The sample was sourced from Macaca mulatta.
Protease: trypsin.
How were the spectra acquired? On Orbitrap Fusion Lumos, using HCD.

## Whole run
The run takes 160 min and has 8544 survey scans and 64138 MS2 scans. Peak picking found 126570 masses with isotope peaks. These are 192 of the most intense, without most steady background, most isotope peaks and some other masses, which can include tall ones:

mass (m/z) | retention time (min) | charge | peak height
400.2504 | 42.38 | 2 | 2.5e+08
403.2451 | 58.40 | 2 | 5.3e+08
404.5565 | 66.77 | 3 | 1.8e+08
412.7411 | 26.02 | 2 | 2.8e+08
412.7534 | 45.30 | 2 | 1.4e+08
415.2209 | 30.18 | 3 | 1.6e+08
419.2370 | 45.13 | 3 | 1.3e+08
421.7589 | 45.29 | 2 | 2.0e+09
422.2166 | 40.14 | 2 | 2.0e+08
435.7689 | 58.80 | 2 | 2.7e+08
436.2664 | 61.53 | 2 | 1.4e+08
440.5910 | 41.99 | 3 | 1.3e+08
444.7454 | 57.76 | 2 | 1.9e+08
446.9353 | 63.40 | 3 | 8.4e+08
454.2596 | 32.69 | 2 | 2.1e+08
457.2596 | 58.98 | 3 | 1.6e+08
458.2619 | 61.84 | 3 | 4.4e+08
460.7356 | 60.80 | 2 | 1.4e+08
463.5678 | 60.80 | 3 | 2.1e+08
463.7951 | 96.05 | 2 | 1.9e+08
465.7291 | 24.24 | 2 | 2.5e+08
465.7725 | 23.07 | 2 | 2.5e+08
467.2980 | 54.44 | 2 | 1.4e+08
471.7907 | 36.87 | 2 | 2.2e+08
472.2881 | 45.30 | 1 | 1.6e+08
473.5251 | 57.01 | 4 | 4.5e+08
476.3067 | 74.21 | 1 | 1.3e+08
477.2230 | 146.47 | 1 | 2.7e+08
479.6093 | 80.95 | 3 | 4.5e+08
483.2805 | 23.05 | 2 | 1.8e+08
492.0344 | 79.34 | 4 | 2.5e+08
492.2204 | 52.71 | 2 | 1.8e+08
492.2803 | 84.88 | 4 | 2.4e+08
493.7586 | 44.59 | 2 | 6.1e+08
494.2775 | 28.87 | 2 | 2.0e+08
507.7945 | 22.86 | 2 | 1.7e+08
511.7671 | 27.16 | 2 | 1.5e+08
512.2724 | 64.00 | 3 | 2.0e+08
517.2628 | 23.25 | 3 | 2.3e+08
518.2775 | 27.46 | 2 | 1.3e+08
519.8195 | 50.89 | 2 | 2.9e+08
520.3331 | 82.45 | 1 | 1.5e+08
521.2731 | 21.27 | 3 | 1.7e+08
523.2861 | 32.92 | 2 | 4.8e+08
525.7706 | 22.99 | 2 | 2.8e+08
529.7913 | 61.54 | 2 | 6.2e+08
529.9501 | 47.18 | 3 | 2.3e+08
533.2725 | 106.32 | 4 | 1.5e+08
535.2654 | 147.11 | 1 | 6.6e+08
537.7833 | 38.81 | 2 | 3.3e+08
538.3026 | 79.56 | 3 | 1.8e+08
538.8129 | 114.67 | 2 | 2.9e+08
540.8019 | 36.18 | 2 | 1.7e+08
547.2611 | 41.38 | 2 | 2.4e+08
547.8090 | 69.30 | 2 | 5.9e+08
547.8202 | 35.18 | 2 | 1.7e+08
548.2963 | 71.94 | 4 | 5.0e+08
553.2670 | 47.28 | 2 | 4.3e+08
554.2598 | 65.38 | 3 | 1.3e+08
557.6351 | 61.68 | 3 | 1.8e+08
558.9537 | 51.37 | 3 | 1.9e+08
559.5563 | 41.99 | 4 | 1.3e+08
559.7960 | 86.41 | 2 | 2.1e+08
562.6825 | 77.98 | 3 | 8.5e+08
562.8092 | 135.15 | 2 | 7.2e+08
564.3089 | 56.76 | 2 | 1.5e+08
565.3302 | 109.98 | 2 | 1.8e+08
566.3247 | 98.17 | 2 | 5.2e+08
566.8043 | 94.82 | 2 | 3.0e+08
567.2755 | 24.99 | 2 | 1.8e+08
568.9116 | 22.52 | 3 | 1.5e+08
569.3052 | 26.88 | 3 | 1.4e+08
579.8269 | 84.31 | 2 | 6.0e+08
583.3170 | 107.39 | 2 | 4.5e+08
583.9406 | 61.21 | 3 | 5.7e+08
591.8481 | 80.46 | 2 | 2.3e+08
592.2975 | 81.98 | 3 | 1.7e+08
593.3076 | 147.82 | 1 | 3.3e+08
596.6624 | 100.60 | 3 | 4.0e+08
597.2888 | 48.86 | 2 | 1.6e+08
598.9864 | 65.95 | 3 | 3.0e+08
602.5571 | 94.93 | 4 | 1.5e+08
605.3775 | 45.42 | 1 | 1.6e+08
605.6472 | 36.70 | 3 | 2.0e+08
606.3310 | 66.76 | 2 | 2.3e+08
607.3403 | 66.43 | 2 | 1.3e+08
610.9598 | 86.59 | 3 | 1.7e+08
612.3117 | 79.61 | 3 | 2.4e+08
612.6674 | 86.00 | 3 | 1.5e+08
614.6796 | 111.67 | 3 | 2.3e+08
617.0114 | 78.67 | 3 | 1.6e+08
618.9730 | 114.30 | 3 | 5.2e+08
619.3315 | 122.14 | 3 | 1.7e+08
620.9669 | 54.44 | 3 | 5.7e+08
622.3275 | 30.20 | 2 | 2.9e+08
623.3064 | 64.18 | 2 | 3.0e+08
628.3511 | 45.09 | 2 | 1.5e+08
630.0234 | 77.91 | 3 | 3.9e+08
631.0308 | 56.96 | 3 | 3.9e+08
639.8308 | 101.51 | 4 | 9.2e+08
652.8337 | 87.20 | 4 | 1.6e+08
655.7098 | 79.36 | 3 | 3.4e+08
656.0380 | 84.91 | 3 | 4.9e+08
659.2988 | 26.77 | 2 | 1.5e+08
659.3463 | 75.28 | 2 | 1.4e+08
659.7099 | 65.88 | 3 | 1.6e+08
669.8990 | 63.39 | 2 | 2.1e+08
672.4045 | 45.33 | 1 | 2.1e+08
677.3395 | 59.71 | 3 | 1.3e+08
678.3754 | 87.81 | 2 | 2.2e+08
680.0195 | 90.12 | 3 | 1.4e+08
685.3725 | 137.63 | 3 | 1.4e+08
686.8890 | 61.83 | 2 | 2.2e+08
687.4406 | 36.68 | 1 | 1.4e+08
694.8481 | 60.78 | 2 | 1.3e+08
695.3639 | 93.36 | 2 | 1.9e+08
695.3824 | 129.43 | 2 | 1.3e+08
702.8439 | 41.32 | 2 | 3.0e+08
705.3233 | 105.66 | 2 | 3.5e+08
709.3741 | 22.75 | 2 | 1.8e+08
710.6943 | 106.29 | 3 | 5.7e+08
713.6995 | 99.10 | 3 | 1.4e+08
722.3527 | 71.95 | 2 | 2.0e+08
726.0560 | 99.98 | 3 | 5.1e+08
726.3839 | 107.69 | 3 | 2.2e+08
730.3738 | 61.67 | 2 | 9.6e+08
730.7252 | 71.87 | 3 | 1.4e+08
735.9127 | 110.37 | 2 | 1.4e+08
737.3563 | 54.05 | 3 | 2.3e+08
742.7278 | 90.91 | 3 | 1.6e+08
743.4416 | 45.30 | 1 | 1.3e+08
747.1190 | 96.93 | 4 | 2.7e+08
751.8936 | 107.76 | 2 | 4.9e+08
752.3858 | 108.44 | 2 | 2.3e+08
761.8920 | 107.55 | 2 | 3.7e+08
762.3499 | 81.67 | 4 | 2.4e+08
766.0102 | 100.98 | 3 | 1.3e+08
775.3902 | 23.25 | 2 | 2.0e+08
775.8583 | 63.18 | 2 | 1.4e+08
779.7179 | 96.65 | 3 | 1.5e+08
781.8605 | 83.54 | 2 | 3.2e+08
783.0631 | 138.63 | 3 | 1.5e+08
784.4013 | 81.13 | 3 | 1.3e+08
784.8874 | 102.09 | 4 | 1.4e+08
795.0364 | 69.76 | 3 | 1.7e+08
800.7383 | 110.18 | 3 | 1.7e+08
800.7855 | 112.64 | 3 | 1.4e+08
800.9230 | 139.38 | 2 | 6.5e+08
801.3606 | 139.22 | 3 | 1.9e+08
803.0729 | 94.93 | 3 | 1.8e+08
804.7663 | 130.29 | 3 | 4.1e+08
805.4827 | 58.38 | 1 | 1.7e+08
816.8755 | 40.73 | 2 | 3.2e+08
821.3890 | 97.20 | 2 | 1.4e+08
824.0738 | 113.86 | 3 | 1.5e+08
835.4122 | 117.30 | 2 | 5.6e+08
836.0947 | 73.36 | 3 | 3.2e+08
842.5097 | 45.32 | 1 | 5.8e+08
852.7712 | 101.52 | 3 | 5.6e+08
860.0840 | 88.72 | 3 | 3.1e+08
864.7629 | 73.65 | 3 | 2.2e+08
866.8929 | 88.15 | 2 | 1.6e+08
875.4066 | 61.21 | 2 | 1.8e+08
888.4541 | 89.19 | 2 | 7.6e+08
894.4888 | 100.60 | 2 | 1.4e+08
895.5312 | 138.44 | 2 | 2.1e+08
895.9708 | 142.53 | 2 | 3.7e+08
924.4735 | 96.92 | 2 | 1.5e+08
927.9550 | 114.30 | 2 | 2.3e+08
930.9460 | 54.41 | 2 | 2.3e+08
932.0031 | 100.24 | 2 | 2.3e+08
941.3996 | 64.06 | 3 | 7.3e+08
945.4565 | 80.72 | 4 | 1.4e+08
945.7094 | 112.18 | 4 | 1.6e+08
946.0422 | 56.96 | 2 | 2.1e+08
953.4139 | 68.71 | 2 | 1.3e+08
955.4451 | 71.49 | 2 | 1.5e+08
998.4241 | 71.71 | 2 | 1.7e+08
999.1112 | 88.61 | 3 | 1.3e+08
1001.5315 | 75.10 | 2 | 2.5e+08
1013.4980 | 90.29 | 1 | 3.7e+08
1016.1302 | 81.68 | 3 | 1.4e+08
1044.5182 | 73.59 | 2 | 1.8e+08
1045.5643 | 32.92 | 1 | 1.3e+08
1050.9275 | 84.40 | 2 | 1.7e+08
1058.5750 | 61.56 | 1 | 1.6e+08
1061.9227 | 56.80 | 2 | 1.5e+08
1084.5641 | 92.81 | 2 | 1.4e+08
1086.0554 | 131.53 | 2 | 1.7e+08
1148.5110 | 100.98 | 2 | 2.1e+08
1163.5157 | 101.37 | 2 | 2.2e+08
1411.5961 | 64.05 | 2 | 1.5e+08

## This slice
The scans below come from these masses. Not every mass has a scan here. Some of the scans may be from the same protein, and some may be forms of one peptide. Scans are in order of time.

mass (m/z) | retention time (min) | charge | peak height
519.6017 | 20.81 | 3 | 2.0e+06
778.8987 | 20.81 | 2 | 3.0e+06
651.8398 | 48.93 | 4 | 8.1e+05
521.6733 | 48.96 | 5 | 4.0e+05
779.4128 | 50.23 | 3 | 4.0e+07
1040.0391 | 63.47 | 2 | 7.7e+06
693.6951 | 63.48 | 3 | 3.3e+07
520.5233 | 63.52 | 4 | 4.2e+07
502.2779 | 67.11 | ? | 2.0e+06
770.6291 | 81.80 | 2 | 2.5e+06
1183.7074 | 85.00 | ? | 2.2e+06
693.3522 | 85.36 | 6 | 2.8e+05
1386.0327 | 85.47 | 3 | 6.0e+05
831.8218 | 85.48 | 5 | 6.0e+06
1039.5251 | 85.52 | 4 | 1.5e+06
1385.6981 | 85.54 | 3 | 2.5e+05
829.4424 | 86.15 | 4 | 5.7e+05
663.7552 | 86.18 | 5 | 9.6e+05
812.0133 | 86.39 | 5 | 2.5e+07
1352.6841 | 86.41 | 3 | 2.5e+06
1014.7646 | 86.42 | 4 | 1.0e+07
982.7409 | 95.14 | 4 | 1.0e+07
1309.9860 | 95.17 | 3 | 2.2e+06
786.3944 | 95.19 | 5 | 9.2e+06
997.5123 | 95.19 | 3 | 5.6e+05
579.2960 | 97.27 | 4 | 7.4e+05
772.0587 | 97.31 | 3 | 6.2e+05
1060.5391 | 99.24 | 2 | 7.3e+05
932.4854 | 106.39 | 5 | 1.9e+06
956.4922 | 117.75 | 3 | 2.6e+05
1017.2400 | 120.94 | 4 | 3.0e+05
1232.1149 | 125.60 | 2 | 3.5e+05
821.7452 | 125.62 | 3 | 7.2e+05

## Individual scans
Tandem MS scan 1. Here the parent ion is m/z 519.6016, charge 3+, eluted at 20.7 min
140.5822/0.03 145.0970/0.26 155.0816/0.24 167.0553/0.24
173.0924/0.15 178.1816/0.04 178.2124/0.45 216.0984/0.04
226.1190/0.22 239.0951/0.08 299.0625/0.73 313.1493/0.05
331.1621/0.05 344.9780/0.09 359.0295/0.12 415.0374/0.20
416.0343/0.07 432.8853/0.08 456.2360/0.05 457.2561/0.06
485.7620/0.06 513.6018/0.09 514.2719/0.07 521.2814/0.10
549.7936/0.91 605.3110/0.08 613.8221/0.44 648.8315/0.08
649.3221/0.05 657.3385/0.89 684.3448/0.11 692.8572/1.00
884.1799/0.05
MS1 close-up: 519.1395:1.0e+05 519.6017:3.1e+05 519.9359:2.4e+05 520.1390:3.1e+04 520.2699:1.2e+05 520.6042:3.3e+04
Fragment ions: a2 145.0970; b2-H2O 155.0816; b2 173.0924; internal SQ 216.0984; b3-H2O 226.1190; b4-H2O 313.1493; b4 331.1621; y4 457.2561; y9^2 485.7620; precursor-H2O^3 513.6018; y10^2 521.2814; y11^2 549.7936; y12-NH3^2 605.3110; y12^2 613.8221; y13-NH3^2 648.8315; y13^2 657.3385; y14-NH3^2 684.3448; y14^2 692.8572
Rank 1: ATASQGASQARAPQGR - 90%
Protein: Gelsolin (GSN, F7HP21)

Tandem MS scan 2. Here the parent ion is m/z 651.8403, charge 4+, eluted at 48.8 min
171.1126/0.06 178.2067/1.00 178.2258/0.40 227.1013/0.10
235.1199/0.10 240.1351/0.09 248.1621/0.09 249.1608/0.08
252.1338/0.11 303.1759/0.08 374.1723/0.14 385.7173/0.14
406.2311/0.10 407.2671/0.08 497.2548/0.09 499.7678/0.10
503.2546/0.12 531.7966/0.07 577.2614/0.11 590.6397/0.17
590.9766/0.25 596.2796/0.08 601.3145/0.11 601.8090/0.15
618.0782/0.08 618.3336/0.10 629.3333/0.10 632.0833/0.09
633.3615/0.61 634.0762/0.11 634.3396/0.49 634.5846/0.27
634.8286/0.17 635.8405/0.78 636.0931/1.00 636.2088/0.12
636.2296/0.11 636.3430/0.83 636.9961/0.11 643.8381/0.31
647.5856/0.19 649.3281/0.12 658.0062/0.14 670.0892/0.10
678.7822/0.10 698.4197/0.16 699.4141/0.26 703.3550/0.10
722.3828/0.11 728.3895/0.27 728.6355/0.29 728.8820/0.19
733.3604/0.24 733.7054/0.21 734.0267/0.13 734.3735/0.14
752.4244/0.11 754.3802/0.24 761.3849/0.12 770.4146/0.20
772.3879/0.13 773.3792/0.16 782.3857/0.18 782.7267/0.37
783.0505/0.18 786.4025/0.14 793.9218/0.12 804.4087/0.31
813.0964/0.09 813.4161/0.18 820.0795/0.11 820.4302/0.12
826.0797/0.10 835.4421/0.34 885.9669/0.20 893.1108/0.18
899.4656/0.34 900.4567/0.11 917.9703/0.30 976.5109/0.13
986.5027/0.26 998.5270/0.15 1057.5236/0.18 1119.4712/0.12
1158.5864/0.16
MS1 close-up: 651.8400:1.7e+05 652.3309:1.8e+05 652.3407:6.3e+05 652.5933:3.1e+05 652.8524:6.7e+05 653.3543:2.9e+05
Fragment ions: internal PEF 374.1723; y6^2 385.7173; y3 407.2671; y8^2 499.7678; b14^3 503.2546; b10^2 531.7966; y15^3 590.6397; y15^3 isotope 590.9766; y5 633.3615; precursor-CH4SO^4 635.8405; precursor-CH4SO^4 isotope 636.0931; precursor-CH4SO^4 2nd isotope 636.3430; precursor-NH3^4 647.5856; b18^3 658.0062; b20^3 733.3604; b14^2 754.3802; y6 770.4146; b21^3 782.3857; b21^3 isotope 782.7267; b22^3 820.0795; b8 835.4421; y7 899.4656; b17^2 917.9703; b18^2 986.5027; y8 998.5270
Rank 1: APQGRVPEARPNSM(ox)VVEHPEFLK - 90%
Protein: Gelsolin (GSN, F7HP21)

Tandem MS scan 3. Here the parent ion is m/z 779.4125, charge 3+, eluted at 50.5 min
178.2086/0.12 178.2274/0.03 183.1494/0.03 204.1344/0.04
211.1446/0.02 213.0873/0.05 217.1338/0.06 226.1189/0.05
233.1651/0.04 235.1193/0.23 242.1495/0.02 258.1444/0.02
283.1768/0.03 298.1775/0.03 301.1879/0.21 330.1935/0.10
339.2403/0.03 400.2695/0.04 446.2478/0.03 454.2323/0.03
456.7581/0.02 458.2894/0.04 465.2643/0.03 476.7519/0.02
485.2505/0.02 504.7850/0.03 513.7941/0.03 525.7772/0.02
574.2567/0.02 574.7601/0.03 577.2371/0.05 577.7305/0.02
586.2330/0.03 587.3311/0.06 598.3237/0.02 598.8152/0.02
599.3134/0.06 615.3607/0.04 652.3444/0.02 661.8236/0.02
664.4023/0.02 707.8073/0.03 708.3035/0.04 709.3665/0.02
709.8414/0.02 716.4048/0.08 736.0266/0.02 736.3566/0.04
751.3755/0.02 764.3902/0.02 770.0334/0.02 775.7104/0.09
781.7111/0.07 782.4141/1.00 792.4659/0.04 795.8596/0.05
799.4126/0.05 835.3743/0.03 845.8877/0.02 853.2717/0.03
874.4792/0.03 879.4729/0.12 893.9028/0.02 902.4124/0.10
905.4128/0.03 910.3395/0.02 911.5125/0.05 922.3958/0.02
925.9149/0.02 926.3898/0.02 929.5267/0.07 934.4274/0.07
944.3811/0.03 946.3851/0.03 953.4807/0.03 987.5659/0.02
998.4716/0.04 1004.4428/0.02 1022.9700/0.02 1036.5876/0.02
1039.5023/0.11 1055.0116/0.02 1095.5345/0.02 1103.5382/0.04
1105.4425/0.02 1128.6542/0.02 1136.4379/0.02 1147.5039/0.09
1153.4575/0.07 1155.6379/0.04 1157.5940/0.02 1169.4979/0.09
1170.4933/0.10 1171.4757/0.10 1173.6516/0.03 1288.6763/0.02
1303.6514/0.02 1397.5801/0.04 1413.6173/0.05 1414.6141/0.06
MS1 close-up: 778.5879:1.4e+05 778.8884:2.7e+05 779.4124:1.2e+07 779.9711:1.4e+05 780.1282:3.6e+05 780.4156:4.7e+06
Fragment ions: y2 204.1344; y3-NH3 258.1444; a3 298.1775; y9-H2O^2 504.7850; y9^2 513.7941; b7 764.3902; y7 792.4659; y10 1155.6379
Rank 1: VPEARPNSMVVEHPEFLKAGK as its M+1 isotope - 40%
Protein: Gelsolin (GSN, F7HP21), if the peptide is right

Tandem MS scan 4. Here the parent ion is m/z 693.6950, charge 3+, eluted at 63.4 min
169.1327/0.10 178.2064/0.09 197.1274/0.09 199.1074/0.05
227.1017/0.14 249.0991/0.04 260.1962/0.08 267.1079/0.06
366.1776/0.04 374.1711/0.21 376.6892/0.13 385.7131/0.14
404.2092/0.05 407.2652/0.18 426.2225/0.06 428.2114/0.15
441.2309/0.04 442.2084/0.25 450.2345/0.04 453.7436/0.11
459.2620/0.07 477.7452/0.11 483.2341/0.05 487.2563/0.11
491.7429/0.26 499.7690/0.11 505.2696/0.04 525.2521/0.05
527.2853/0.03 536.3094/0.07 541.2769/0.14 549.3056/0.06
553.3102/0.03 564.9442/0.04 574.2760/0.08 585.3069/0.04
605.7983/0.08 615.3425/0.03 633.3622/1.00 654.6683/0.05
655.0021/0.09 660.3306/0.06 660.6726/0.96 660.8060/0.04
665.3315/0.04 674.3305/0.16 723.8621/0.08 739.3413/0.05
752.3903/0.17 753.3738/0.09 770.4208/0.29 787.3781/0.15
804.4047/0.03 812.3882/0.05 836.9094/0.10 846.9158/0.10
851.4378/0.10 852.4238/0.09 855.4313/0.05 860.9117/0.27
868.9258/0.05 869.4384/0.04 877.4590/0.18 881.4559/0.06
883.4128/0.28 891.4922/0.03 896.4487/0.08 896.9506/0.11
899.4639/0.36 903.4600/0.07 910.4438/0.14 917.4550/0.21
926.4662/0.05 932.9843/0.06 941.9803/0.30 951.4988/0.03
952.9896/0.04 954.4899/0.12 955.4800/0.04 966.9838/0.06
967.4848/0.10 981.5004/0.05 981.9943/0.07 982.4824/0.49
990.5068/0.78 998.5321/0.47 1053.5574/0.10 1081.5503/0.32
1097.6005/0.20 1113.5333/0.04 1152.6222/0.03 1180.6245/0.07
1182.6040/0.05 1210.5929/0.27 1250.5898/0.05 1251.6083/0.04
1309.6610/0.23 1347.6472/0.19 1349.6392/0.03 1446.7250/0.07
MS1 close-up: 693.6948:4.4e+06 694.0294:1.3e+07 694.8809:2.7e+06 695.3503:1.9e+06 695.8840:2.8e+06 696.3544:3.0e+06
Against scan 2, the neutral mass is about 525.27 Da lighter. Shared peaks include scan 2's y3, y5, y6, y6^2, y7, y8 and y8^2. Shifted by that mass, divided by the ion's charge: that scan's b14^2 to 491.7429 (b9^2 here), b18^2 to 723.8621 (b13^2 here).
Fragment ions: a2 169.1327; b2 197.1274; internal PE-CO 199.1074; internal PE 227.1017; internal EH-H2O 249.0991; y2 260.1962; internal EH 267.1079; internal VEH 366.1776; internal PEF 374.1711; y6^2 385.7131; y3 407.2652; b8^2 426.2225; y7-H2O^2 441.2309; y7^2 450.2345; b9-NH3^2 483.2341; internal PEFL 487.2563; b9^2 491.7429; y8^2 499.7690; y4 536.3094; b10^2 541.2769; y9^2 549.3056; b5 553.3102; y15^3 585.3069; y5 633.3622; y17^3 660.6726; b13^2 723.8621; y6 770.4208; b15^2 836.9094; b8 851.4378; y15^2 877.4590; y7-H2O 881.4559; y7 899.4639; b16^2 910.4438; y16^2 941.9803; a9 954.4899; b17^2 966.9838; b17^2 isotope 967.4848; y8-NH3 981.5004; y17-NH3^2 981.9943; b9 982.4824; y17^2 990.5068; y8 998.5321; a10 1053.5574; b10 1081.5503; y9 1097.6005; a11 1152.6222; b11 1180.6245; b12 1309.6610; b13 1446.7250
Rank 1: VPEARPNSMVVEHPEFLK - 99%
Protein: Gelsolin (GSN, F7HP21)

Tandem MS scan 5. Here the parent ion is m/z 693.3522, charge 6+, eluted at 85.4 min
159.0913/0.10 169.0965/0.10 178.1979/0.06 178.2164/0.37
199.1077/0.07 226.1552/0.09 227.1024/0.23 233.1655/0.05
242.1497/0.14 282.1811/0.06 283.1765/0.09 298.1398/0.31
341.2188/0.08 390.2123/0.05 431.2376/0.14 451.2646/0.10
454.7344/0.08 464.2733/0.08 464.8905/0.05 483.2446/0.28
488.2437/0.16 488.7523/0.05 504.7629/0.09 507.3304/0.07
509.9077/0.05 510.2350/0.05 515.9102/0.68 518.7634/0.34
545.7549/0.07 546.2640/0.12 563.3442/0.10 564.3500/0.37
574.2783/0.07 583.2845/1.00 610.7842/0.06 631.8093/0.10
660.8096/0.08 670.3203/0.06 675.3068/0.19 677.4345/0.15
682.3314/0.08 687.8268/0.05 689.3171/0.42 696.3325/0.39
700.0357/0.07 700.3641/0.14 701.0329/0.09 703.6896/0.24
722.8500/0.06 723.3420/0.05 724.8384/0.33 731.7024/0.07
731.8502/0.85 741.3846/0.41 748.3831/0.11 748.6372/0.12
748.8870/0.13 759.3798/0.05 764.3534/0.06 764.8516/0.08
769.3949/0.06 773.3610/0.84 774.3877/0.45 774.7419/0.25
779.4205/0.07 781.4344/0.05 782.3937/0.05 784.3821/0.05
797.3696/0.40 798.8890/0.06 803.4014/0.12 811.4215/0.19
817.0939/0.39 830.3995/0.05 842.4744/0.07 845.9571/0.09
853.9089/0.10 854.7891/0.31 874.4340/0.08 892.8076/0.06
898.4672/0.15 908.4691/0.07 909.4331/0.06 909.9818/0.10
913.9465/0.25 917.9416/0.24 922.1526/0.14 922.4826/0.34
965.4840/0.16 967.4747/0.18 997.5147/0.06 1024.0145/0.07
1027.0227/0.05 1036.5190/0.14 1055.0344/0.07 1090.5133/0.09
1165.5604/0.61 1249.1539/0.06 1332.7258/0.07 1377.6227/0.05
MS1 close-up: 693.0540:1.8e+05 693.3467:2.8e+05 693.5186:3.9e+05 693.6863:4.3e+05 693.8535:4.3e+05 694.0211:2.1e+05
Fragment ions: internal PA 169.0965; internal EP-CO 199.1077; internal PK 226.1552; internal EP 227.1024; internal LQ 242.1497; internal PAL 282.1811; internal GPK 283.1765; internal AEP 298.1398; internal LQV 341.2188; b7^2 390.2123; y4 431.2376; b8^2 454.7344; b4 464.2733; b9^2 483.2446; y9^2 488.2437; internal PKPAL 507.3304; y15^3 515.9102; b10^2 518.7634; y10^2 545.7549; y5 546.2640; b5 563.3442; b11-H2O^2 574.2783; b11^2 583.2845; b12^2 631.8093; y12^2 660.8096; internal PEAMLQ 670.3203; y6 675.3068; b13-NH3^2 687.8268; y13^2 689.3171; b13^2 696.3325; y21^3 703.6896; b14-H2O^2 722.8500; b14-NH3^2 723.3420; y14^2 724.8384; b14^2 731.8502; y22^3 741.3846; y15-H2O^2 764.3534; y15-NH3^2 764.8516; y15^2 773.3610; b7 779.4205; b15^2 797.3696; y7 803.4014; y24^3 817.0939; b16^2 853.9089; y25^3 854.7891; y8 874.4340; y26^3 898.4672; b8 908.4691; b17-NH3^2 909.4331; y18^2 913.9465; b17^2 917.9416; y27^3 922.1526; y27^3 isotope 922.4826; b9 965.4840; b18^2 967.4747; y29^3 997.5147; b19^2 1024.0145; b10 1036.5190; y21^2 1055.0344; y10 1090.5133; b11 1165.5604; b24^2 1249.1539; y13 1377.6227
Rank 1: ARVHVSEEGAEPEAMLQVLGPKPALPAGTEDTAKEDAANR - 99%
Protein: Gelsolin (GSN, F7HP21)

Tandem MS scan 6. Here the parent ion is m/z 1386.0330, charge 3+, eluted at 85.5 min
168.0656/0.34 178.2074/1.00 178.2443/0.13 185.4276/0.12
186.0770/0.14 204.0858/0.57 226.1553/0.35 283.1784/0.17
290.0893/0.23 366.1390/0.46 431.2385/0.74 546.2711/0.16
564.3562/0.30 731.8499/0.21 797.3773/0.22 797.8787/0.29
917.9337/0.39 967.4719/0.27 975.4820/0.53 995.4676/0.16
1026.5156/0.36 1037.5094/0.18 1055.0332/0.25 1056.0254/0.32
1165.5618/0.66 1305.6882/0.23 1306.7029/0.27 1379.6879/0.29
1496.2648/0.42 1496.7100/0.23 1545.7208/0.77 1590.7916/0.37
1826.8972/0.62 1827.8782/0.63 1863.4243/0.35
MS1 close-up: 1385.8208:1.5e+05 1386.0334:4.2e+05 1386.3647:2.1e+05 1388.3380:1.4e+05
Fragment ions: internal PK 226.1553; internal GPK 283.1784; y4 431.2385; y5 546.2711; b14^2 731.8499; b15^2 797.3773; b15^2 isotope 797.8787; b17^2 917.9337; b18^2 967.4719; y9 975.4820; y20^2 1026.5156; y21^2 1055.0332; b11 1165.5618; b25^2 1305.6882; precursor-H2O^3 1379.6879; y15 1545.7208; b31^2 1590.7916; y18 1826.8972
Rank 1: ARVHVSEEGAEPEAMLQVLGPKPALPAGTEDTAKEDAANR as its M+1 isotope - 90%
Protein: Gelsolin (GSN, F7HP21)

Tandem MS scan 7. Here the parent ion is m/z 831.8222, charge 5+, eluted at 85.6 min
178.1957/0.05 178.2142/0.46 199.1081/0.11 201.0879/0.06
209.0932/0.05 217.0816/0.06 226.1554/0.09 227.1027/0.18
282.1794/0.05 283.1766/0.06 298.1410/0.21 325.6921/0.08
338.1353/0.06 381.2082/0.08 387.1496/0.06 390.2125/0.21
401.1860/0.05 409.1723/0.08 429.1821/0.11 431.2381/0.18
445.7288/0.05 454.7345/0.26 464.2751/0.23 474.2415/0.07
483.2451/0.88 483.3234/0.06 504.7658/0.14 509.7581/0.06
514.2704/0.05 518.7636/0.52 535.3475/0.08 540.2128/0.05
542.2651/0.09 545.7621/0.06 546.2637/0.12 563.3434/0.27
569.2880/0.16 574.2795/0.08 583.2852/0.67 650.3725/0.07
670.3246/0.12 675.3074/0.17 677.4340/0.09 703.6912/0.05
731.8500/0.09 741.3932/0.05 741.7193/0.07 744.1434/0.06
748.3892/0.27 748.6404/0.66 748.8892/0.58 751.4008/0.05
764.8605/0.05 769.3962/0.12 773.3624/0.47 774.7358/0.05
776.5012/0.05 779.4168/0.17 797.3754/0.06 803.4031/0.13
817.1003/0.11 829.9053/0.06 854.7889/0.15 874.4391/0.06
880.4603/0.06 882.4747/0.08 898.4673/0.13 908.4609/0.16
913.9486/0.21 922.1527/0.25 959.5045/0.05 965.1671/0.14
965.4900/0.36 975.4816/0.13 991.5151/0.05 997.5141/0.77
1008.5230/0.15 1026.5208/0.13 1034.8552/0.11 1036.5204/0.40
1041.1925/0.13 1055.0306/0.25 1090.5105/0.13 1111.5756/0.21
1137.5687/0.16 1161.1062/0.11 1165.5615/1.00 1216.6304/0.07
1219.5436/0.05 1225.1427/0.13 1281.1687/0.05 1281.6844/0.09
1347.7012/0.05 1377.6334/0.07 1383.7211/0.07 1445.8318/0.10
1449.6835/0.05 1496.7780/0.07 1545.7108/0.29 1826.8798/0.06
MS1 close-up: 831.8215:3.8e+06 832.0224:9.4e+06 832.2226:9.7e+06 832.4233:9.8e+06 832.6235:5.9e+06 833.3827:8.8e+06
The same neutral mass as scan 5, in a different charge state and at about the same time. Shared peaks include scan 5's y21^2, y21^3, y22^3, y24^3, y25^3, y26^3, y27^3 and y29^3.
Fragment ions: internal EP-CO 199.1081; internal AE 201.0879; internal EP-H2O 209.0932; internal SE 217.0816; internal PK 226.1554; internal EP 227.1027; b5^2 282.1794; internal GPK 283.1766; internal AEP 298.1410; b6^2 325.6921; b7-H2O^2 381.2082; internal EEGA 387.1496; b7^2 390.2125; internal PEAM 429.1821; y4 431.2381; b8-H2O^2 445.7288; b8^2 454.7345; b4 464.2751; b9-H2O^2 474.2415; b9^2 483.2451; b10-H2O^2 509.7581; b10^2 518.7636; a5 535.3475; internal PEAML 542.2651; y10^2 545.7621; y5 546.2637; b5 563.3434; b11-H2O^2 574.2795; b11^2 583.2852; b6 650.3725; internal PEAMLQ 670.3246; y6 675.3074; y21^3 703.6912; b14^2 731.8500; y22^3 741.3932; y15^2 773.3624; b7 779.4168; b15^2 797.3754; y7 803.4031; y24^3 817.1003; y16^2 829.9053; y25^3 854.7889; y8 874.4391; a8 880.4603; y26^3 898.4673; b8 908.4609; y18^2 913.9486; y27^3 922.1527; y28^3 965.1671; b9 965.4900; y9 975.4816; y29^3 997.5141; a10 1008.5230; y20^2 1026.5208; b10 1036.5204; y21^2 1055.0306; y10 1090.5105; y22^2 1111.5756; a11 1137.5687; y23^2 1161.1062; b11 1165.5615; y24-NH3^2 1216.6304; y11 1219.5436; y24^2 1225.1427; y25^2 1281.6844; y13 1377.6334; y15 1545.7108; y18 1826.8798
Rank 1: ARVHVSEEGAEPEAMLQVLGPKPALPAGTEDTAKEDAANR - 99%
Protein: Gelsolin (GSN, F7HP21)

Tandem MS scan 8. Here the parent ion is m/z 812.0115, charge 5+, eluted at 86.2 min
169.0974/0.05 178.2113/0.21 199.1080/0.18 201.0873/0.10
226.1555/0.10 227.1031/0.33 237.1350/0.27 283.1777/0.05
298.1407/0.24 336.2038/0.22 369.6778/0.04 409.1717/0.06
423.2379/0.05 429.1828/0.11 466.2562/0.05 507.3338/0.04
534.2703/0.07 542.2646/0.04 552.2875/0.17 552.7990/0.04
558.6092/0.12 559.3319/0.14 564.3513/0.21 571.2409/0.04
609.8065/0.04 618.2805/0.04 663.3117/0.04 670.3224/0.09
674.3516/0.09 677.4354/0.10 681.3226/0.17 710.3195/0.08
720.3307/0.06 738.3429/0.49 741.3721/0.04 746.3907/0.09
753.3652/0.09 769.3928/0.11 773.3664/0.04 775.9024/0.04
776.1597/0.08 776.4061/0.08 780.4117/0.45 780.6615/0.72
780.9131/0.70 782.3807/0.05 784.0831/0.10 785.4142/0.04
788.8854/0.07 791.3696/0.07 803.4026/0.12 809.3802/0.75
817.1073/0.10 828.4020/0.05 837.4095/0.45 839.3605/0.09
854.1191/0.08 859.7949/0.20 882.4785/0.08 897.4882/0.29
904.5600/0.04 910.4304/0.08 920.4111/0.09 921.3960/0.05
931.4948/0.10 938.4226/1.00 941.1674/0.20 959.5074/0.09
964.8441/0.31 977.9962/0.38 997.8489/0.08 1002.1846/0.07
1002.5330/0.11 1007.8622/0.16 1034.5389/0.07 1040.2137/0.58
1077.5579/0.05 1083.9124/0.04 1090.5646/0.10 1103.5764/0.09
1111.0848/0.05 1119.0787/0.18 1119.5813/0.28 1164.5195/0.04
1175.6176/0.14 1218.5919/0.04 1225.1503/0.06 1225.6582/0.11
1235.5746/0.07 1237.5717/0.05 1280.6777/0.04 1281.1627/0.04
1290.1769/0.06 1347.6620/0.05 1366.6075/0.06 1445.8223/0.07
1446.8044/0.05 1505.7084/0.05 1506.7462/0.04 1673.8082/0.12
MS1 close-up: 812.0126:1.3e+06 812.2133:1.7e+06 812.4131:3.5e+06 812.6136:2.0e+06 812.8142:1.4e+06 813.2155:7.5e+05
Fragment ions: internal PA 169.0974; internal EP-CO 199.1080; internal AE 201.0873; internal PK 226.1555; internal EP 227.1031; b2 237.1350; internal GPK 283.1777; internal AEP 298.1407; b3 336.2038; b7^2 369.6778; b4 423.2379; internal PEAM 429.1828; y8^2 466.2562; b5-H2O 534.2703; internal PEAML 542.2646; y16^3 558.6092; y5 559.3319; internal PAGTED 571.2409; y11^2 609.8065; b12^2 618.2805; b6-H2O 663.3117; internal PEAMLQ 670.3224; y6 674.3516; b6 681.3226; b7-H2O 720.3307; b7 738.3429; y22^3 746.3907; y14^2 753.3652; y23^3 784.0831; y15^2 788.8854; b8-H2O 791.3696; y7 803.4026; b8 809.3802; y24^3 817.1073; y16-H2O^2 828.4020; y16^2 837.4095; y25^3 859.7949; y26^3 897.4882; a9 910.4304; b9-H2O 920.4111; y8 931.4948; b9 938.4226; y27^3 941.1674; y28^3 964.8441; y19^2 977.9962; y9 1002.5330; y29^3 1007.8622; y30^3 1040.2137; y21^2 1090.5646; y10 1103.5764; y22^2 1119.0787; y22^2 isotope 1119.5813; b11 1164.5195; y23^2 1175.6176; y24^2 1225.1503; y24^2 isotope 1225.6582; y25-NH3^2 1280.6777; y12 1347.6620; b13 1366.6075; y14 1505.7084; y16 1673.8082
Rank 1: VHVSEEGAEPEAMLQVLGPKPALPAGTEDTAKEDAANRK - 98%
Protein: Gelsolin (GSN, F7HP21)

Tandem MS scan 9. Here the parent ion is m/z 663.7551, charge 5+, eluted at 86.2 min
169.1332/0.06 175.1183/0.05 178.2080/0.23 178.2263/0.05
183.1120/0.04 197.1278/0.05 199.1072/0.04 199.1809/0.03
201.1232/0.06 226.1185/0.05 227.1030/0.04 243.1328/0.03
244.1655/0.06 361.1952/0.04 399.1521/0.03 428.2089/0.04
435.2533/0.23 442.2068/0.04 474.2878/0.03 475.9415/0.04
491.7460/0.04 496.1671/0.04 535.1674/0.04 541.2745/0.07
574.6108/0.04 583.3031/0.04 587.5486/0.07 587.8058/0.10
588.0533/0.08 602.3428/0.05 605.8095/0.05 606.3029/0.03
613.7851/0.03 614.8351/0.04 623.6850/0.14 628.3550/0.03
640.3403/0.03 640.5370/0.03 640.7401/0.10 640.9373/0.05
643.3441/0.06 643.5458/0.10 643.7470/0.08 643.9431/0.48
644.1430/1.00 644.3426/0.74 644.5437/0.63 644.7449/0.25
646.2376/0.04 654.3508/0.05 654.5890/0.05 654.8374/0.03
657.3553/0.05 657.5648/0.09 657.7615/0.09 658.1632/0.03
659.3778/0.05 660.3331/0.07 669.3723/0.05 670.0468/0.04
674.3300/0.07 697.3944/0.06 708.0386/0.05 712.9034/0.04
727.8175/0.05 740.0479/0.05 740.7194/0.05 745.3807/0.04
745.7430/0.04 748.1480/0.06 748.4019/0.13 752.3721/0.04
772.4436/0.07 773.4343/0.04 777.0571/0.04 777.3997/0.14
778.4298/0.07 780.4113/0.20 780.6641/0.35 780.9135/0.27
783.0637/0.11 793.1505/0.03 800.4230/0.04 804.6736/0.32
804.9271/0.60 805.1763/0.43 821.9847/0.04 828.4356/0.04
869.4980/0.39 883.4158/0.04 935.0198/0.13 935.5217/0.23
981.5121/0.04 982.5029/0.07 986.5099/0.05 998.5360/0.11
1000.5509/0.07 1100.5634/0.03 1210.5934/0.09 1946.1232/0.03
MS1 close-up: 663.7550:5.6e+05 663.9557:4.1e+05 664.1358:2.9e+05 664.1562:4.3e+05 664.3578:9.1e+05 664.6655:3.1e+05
Compared with scan 4, this peptide measures about 1235.68 Da heavier. The peaks in common include that scan's b2, b9^2 and b10^2.
Fragment ions: a2 169.1332; y1 175.1183; b2 197.1278; y2 361.1952; y7^2 435.2533; y3 474.2878; b9^2 491.7460; b10^2 541.2745; y4 602.3428; y16^3 623.6850; y28^5 643.9431; y28^5 isotope 644.1430; y28^5 2nd isotope 644.3426; y28^5 3rd isotope 644.5437; y17^3 669.3723; y6 772.4436; y20^3 778.4298; y14^2 821.9847; y7 869.4980; y16^2 935.0198; y16^2 isotope 935.5217; y8-NH3 981.5121; y8 998.5360
Rank 1: VPEARPNSMVVEHPEFLKAGKEPGLQIWR - 90%
Protein: Gelsolin (GSN, F7HP21)

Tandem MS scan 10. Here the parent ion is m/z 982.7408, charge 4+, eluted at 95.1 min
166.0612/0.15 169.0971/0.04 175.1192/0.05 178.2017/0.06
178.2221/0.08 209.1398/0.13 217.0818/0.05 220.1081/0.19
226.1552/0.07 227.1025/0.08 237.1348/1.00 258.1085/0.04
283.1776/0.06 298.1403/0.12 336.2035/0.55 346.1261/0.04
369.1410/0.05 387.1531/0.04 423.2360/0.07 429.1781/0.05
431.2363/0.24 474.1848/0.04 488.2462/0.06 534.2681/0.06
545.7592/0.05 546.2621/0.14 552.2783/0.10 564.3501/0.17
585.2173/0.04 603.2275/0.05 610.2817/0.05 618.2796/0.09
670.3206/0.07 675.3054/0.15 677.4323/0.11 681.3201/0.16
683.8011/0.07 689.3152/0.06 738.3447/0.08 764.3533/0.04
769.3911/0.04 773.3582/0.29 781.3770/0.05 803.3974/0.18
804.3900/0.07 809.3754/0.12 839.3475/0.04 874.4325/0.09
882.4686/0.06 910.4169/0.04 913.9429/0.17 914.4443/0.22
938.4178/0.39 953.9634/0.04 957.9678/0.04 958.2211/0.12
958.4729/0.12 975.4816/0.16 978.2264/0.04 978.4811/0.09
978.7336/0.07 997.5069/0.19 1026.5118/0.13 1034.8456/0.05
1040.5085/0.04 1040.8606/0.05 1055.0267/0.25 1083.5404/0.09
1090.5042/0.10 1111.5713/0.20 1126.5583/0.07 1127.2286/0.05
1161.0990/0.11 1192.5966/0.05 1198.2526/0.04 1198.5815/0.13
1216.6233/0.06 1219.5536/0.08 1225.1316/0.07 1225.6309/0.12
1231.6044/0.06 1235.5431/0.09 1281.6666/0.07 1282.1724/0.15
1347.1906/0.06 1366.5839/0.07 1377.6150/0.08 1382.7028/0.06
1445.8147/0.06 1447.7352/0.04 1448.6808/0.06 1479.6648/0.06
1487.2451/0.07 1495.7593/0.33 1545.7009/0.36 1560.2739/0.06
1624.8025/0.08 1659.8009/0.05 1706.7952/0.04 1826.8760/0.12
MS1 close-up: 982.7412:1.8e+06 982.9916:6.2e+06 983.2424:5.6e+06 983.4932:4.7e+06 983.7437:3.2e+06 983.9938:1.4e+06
Against scan 8, the neutral mass is about 128.09 Da lighter. Recurring here: scan 8's b3, b4, b6, b7, b8, b9, b12^2 and b13. Shifted by that mass: scan 8's y5 to 431.2363 (y4 here), y6 to 546.2621 (y5 here), y7 to 675.3054 (y6 here), y8 to 803.3974 (y7 here), y9 to 874.4325 (y8 here).
Fragment ions: internal PA 169.0971; y1 175.1192; a2 209.1398; internal SE 217.0818; internal PK 226.1552; internal EP 227.1025; b2 237.1348; internal EGA 258.1085; internal GPK 283.1776; internal AEP 298.1403; b3 336.2035; internal SEE 346.1261; b4 423.2360; internal PEAM 429.1781; y4 431.2363; y9^2 488.2462; b5-H2O 534.2681; y10^2 545.7592; y5 546.2621; b5 552.2783; y11^2 610.2817; b12^2 618.2796; internal PEAMLQ 670.3206; y6 675.3054; b6 681.3201; b13^2 683.8011; y13^2 689.3152; b7 738.3447; y15-H2O^2 764.3533; y15^2 773.3582; a8 781.3770; y7 803.3974; b8 809.3754; y8 874.4325; a9 910.4169; y18^2 913.9429; y18^2 isotope 914.4443; b9 938.4178; y37^4 957.9678; y37^4 isotope 958.2211; y9-NH3 958.4729; y9 975.4816; precursor-H2O^4 978.2264; precursor-NH3^4 978.4811; precursor-NH3^4 isotope 978.7336; y29^3 997.5069; y20^2 1026.5118; y30^3 1040.5085; y21^2 1055.0267; y10 1090.5042; y22^2 1111.5713; b22-H2O^2 1126.5583; y23^2 1161.0990; y35^3 1198.2526; y35^3 isotope 1198.5815; y24-NH3^2 1216.6233; y11 1219.5536; y24^2 1225.1316; y24^2 isotope 1225.6309; b12 1235.5431; y25^2 1281.6666; y25^2 isotope 1282.1724; y26^2 1347.1906; b13 1366.5839; y13 1377.6150; y27^2 1382.7028; y14 1448.6808; b14 1479.6648; y29-NH3^2 1487.2451; y29^2 1495.7593; y15 1545.7009; y30^2 1560.2739; b16 1706.7952; y18 1826.8760
Rank 1: VHVSEEGAEPEAMLQVLGPKPALPAGTEDTAKEDAANR - 99%
Protein: Gelsolin (GSN, F7HP21)

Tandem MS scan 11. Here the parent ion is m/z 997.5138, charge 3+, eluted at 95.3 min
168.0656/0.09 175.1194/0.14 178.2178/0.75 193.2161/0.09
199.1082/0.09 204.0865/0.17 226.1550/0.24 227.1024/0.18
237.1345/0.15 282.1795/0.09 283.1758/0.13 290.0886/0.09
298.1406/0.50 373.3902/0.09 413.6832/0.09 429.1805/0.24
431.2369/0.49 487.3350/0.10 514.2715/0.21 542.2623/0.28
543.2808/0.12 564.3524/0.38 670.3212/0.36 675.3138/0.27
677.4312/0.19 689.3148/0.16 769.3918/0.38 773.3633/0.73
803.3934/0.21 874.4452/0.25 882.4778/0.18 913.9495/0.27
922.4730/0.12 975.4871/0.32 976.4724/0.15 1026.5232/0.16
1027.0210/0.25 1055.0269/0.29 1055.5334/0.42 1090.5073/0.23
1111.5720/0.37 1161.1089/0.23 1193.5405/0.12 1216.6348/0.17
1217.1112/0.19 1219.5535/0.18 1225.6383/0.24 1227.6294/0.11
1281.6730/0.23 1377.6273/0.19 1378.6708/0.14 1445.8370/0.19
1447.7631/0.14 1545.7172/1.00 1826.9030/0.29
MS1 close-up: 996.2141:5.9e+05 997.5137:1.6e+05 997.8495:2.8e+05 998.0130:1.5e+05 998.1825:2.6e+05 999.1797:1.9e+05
Against scan 10, the neutral mass is about 937.41 Da lighter. Recurring here: scan 10's y15^2, y18, y18^2, y20^2, y21^2, y22^2, y23^2 and y25^2. Moved by the same mass: that scan's b13 to 429.1805 (b4 here), b14 to 542.2623 (b5 here), b16 to 769.3918 (b7 here).
Fragment ions: y1 175.1194; a2 199.1082; internal PK 226.1550; b2 227.1024; internal PAL 282.1795; internal GPK 283.1758; b3 298.1406; b4 429.1805; y4 431.2369; a5 514.2715; b5 542.2623; b6 670.3212; y6 675.3138; y13^2 689.3148; b7 769.3918; y15^2 773.3633; y7 803.3934; y8 874.4452; b8 882.4778; y18^2 913.9495; b9-NH3 922.4730; y9 975.4871; y20^2 1026.5232; y20^2 isotope 1027.0210; y21^2 1055.0269; y21^2 isotope 1055.5334; y10 1090.5073; y22^2 1111.5720; y23^2 1161.1089; y24-NH3^2 1216.6348; y11 1219.5535; y25^2 1281.6730; y13 1377.6273; b14 1445.8370; y15 1545.7172; y18 1826.9030
Rank 1: PEAMLQVLGPKPALPAGTEDTAKEDAANR - 99%
Protein: Gelsolin (GSN, F7HP21)

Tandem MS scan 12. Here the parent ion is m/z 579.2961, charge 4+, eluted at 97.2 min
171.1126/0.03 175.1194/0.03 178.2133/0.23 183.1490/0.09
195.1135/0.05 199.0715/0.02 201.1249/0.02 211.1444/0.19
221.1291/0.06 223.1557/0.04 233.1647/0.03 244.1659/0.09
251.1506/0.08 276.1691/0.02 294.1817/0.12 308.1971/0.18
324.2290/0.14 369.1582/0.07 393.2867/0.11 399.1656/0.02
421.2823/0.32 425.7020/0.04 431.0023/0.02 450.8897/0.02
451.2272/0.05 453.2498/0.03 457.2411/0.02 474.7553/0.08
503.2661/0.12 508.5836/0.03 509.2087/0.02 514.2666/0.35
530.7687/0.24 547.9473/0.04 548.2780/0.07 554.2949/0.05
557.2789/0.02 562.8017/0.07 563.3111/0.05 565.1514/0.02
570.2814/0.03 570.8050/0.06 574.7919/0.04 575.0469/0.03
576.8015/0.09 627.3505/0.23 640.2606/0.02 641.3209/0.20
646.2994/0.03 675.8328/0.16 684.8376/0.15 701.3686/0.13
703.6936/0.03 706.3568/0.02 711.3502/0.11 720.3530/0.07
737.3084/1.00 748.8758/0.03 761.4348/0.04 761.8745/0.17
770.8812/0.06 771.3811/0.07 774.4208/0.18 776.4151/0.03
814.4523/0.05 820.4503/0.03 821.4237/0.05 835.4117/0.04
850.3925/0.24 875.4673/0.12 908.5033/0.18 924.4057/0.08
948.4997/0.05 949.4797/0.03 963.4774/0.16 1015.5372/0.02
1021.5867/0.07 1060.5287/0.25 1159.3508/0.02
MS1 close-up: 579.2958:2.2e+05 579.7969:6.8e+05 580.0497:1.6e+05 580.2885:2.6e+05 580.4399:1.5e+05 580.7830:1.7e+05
Fragment ions: b2 171.1126; y2-H2O 276.1691; y2 294.1817; y3 457.2411; b8^2 474.7553; b9^2 503.2661; y4 514.2666; precursor-H2O^4 574.7919; precursor-H2O^4 isotope 575.0469; b10^2 576.8015; y5 627.3505; b11^2 641.3209; b12-H2O^2 675.8328; b12^2 684.8376; b13-H2O^2 711.3502; b13^2 720.3530; b14-H2O^2 761.8745; b14^2 770.8812; b14^2 isotope 771.3811; y6 774.4208; b7 820.4503; b15-H2O^2 835.4117; y7 875.4673; b8 948.4997
Rank 1: AVQHREVQGFESATFLGYFK - 99%
Protein: Gelsolin (GSN, F7HP21)

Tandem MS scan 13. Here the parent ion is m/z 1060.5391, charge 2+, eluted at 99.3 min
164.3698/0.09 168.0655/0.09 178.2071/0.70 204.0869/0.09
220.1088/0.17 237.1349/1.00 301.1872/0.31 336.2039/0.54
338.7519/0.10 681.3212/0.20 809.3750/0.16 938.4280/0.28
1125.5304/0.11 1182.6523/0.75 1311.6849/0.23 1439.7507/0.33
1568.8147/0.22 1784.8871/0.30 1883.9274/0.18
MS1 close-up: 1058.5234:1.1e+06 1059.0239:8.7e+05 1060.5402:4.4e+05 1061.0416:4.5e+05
Compared with scan 10, the neutral mass is about 1807.87 Da lighter. Shared peaks include scan 10's b2, b3, b6, b8 and b9.
Fragment ions: b2 237.1349; y3 301.1872; b3 336.2039; b6 681.3212; b8 809.3750; b9 938.4280; y11 1182.6523; y12 1311.6849; y14 1439.7507; y15 1568.8147; y17 1784.8871; y18 1883.9274
Rank 1: VHVSEEGAEPEAMLQVLGPK - 90%
Protein: Gelsolin (GSN, F7HP21)

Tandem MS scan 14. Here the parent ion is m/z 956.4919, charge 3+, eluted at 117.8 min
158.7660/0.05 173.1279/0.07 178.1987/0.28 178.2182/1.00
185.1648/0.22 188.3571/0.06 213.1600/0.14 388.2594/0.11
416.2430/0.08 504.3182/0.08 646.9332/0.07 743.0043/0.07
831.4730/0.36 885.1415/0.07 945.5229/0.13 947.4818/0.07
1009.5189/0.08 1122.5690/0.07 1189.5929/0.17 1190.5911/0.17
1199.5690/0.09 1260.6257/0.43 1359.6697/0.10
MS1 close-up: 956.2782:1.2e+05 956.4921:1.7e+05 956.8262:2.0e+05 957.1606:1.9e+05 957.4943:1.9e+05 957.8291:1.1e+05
Fragment ions: y4 388.2594; y8^2 416.2430; b4 504.3182; y8 831.4730; y9 945.5229; y20-NH3^2 1009.5189; b11 1122.5690; y11 1189.5929; y11 isotope 1190.5911; y12 1260.6257
Rank 1: LYKVSNGAGTMSVSLVADENPFAQGALK - 90%
Protein: Gelsolin (GSN, F7HP21)

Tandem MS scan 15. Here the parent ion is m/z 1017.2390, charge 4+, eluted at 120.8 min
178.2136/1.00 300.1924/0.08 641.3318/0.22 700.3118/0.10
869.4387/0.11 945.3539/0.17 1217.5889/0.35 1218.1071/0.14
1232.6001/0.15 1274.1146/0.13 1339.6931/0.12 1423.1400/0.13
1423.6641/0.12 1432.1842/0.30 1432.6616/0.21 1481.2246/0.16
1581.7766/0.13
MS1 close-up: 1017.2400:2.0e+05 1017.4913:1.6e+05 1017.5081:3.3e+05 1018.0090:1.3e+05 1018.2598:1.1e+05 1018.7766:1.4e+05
Fragment ions: internal VSL 300.1924; y6 641.3318; b8-H2O 700.3118; y8 869.4387; y23^2 1274.1146; y26-NH3^2 1423.1400; y27^2 1481.2246
Rank 1: VSNGAGTMSVSLVADENPFAQGALKSEDC(cam)FILDHGKDGK as its M+1 isotope - 50%
Protein: Gelsolin (GSN, F7HP21), if the peptide is right

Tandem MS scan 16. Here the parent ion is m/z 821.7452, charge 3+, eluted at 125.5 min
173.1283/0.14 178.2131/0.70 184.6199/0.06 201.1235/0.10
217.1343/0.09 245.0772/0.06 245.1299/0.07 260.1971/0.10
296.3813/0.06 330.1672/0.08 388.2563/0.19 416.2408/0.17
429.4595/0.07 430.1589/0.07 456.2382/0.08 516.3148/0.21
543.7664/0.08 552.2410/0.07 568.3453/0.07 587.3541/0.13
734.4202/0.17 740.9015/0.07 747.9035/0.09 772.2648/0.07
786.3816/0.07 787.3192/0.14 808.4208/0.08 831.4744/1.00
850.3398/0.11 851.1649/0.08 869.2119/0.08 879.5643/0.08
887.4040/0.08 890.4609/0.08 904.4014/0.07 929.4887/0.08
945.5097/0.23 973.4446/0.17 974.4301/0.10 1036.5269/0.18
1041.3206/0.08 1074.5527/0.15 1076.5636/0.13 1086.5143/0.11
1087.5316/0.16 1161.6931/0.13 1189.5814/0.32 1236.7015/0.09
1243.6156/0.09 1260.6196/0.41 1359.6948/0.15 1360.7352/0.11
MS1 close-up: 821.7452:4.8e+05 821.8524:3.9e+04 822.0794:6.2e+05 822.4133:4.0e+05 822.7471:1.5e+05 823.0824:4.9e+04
Compared with scan 14, this peptide measures about 404.24 Da lighter. Shared peaks include scan 14's y4, y8, y8^2, y9, y11 and y12.
Fragment ions: internal SL-CO 173.1283; internal SL 201.1235; internal PF-CO 217.1343; internal DE 245.0772; internal PF 245.1299; y2 260.1971; y4 388.2563; y8^2 416.2408; internal ADEN 430.1589; y5 516.3148; y6 587.3541; y7 734.4202; y8 831.4744; b10-NH3 887.4040; y9 945.5097; b11-H2O 973.4446; b11-NH3 974.4301; y10 1074.5527; b12-H2O 1086.5143; y11 1189.5814; y12-NH3 1243.6156; y12 1260.6196; y13 1359.6948
Rank 1: VSNGAGTMSVSLVADENPFAQGALK - 99%
Protein: Gelsolin (GSN, F7HP21)

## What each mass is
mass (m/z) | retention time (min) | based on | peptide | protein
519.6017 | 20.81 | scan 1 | ATASQGASQARAPQGR | GSN
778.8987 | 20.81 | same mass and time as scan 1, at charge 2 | ATASQGASQARAPQGR | GSN
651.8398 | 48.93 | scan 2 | APQGRVPEARPNSM(ox)VVEHPEFLK | GSN
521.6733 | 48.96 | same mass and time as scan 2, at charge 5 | APQGRVPEARPNSM(ox)VVEHPEFLK | GSN
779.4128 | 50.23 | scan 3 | VPEARPNSMVVEHPEFLKAGK as its M+1 isotope (only a guess) | GSN, if the peptide is right
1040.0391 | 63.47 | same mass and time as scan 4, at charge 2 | VPEARPNSMVVEHPEFLK | GSN
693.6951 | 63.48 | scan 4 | VPEARPNSMVVEHPEFLK | GSN
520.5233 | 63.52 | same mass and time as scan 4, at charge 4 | VPEARPNSMVVEHPEFLK | GSN
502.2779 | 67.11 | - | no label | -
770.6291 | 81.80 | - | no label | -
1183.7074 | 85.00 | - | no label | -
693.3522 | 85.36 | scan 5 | ARVHVSEEGAEPEAMLQVLGPKPALPAGTEDTAKEDAANR | GSN
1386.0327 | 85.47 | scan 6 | ARVHVSEEGAEPEAMLQVLGPKPALPAGTEDTAKEDAANR as its M+1 isotope | GSN
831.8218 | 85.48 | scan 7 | ARVHVSEEGAEPEAMLQVLGPKPALPAGTEDTAKEDAANR | GSN
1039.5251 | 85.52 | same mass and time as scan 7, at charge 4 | ARVHVSEEGAEPEAMLQVLGPKPALPAGTEDTAKEDAANR | GSN
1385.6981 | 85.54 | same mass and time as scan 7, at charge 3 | ARVHVSEEGAEPEAMLQVLGPKPALPAGTEDTAKEDAANR | GSN
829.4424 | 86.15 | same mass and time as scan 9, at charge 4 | VPEARPNSMVVEHPEFLKAGKEPGLQIWR | GSN
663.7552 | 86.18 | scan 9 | VPEARPNSMVVEHPEFLKAGKEPGLQIWR | GSN
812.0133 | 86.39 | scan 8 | VHVSEEGAEPEAMLQVLGPKPALPAGTEDTAKEDAANRK | GSN
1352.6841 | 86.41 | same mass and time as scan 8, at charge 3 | VHVSEEGAEPEAMLQVLGPKPALPAGTEDTAKEDAANRK | GSN
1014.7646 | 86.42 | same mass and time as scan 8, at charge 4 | VHVSEEGAEPEAMLQVLGPKPALPAGTEDTAKEDAANRK | GSN
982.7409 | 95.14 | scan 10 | VHVSEEGAEPEAMLQVLGPKPALPAGTEDTAKEDAANR | GSN
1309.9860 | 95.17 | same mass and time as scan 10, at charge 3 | VHVSEEGAEPEAMLQVLGPKPALPAGTEDTAKEDAANR | GSN
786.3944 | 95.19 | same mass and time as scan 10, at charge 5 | VHVSEEGAEPEAMLQVLGPKPALPAGTEDTAKEDAANR | GSN
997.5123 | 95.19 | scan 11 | PEAMLQVLGPKPALPAGTEDTAKEDAANR | GSN
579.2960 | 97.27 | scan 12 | AVQHREVQGFESATFLGYFK | GSN
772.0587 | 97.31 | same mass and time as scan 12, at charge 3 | AVQHREVQGFESATFLGYFK | GSN
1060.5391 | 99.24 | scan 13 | VHVSEEGAEPEAMLQVLGPK | GSN
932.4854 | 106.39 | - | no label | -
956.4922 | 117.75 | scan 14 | LYKVSNGAGTMSVSLVADENPFAQGALK | GSN
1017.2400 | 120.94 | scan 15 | VSNGAGTMSVSLVADENPFAQGALKSEDC(cam)FILDHGKDGK as its M+1 isotope (uncertain) | GSN, if the peptide is right
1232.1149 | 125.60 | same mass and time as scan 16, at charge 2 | VSNGAGTMSVSLVADENPFAQGALK | GSN
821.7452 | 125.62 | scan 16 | VSNGAGTMSVSLVADENPFAQGALK | GSN

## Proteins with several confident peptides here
- Scans 1, 2, 4, 5, 6, 7, 8, 9, 10, 11, 12, 13, 14 and 16: 12 peptides of Gelsolin (GSN, F7HP21). These scans cover residues 55-99, 170-189, 283-323 and 327-354 of its 809 residues. Scans 3 and 15 may belong here too.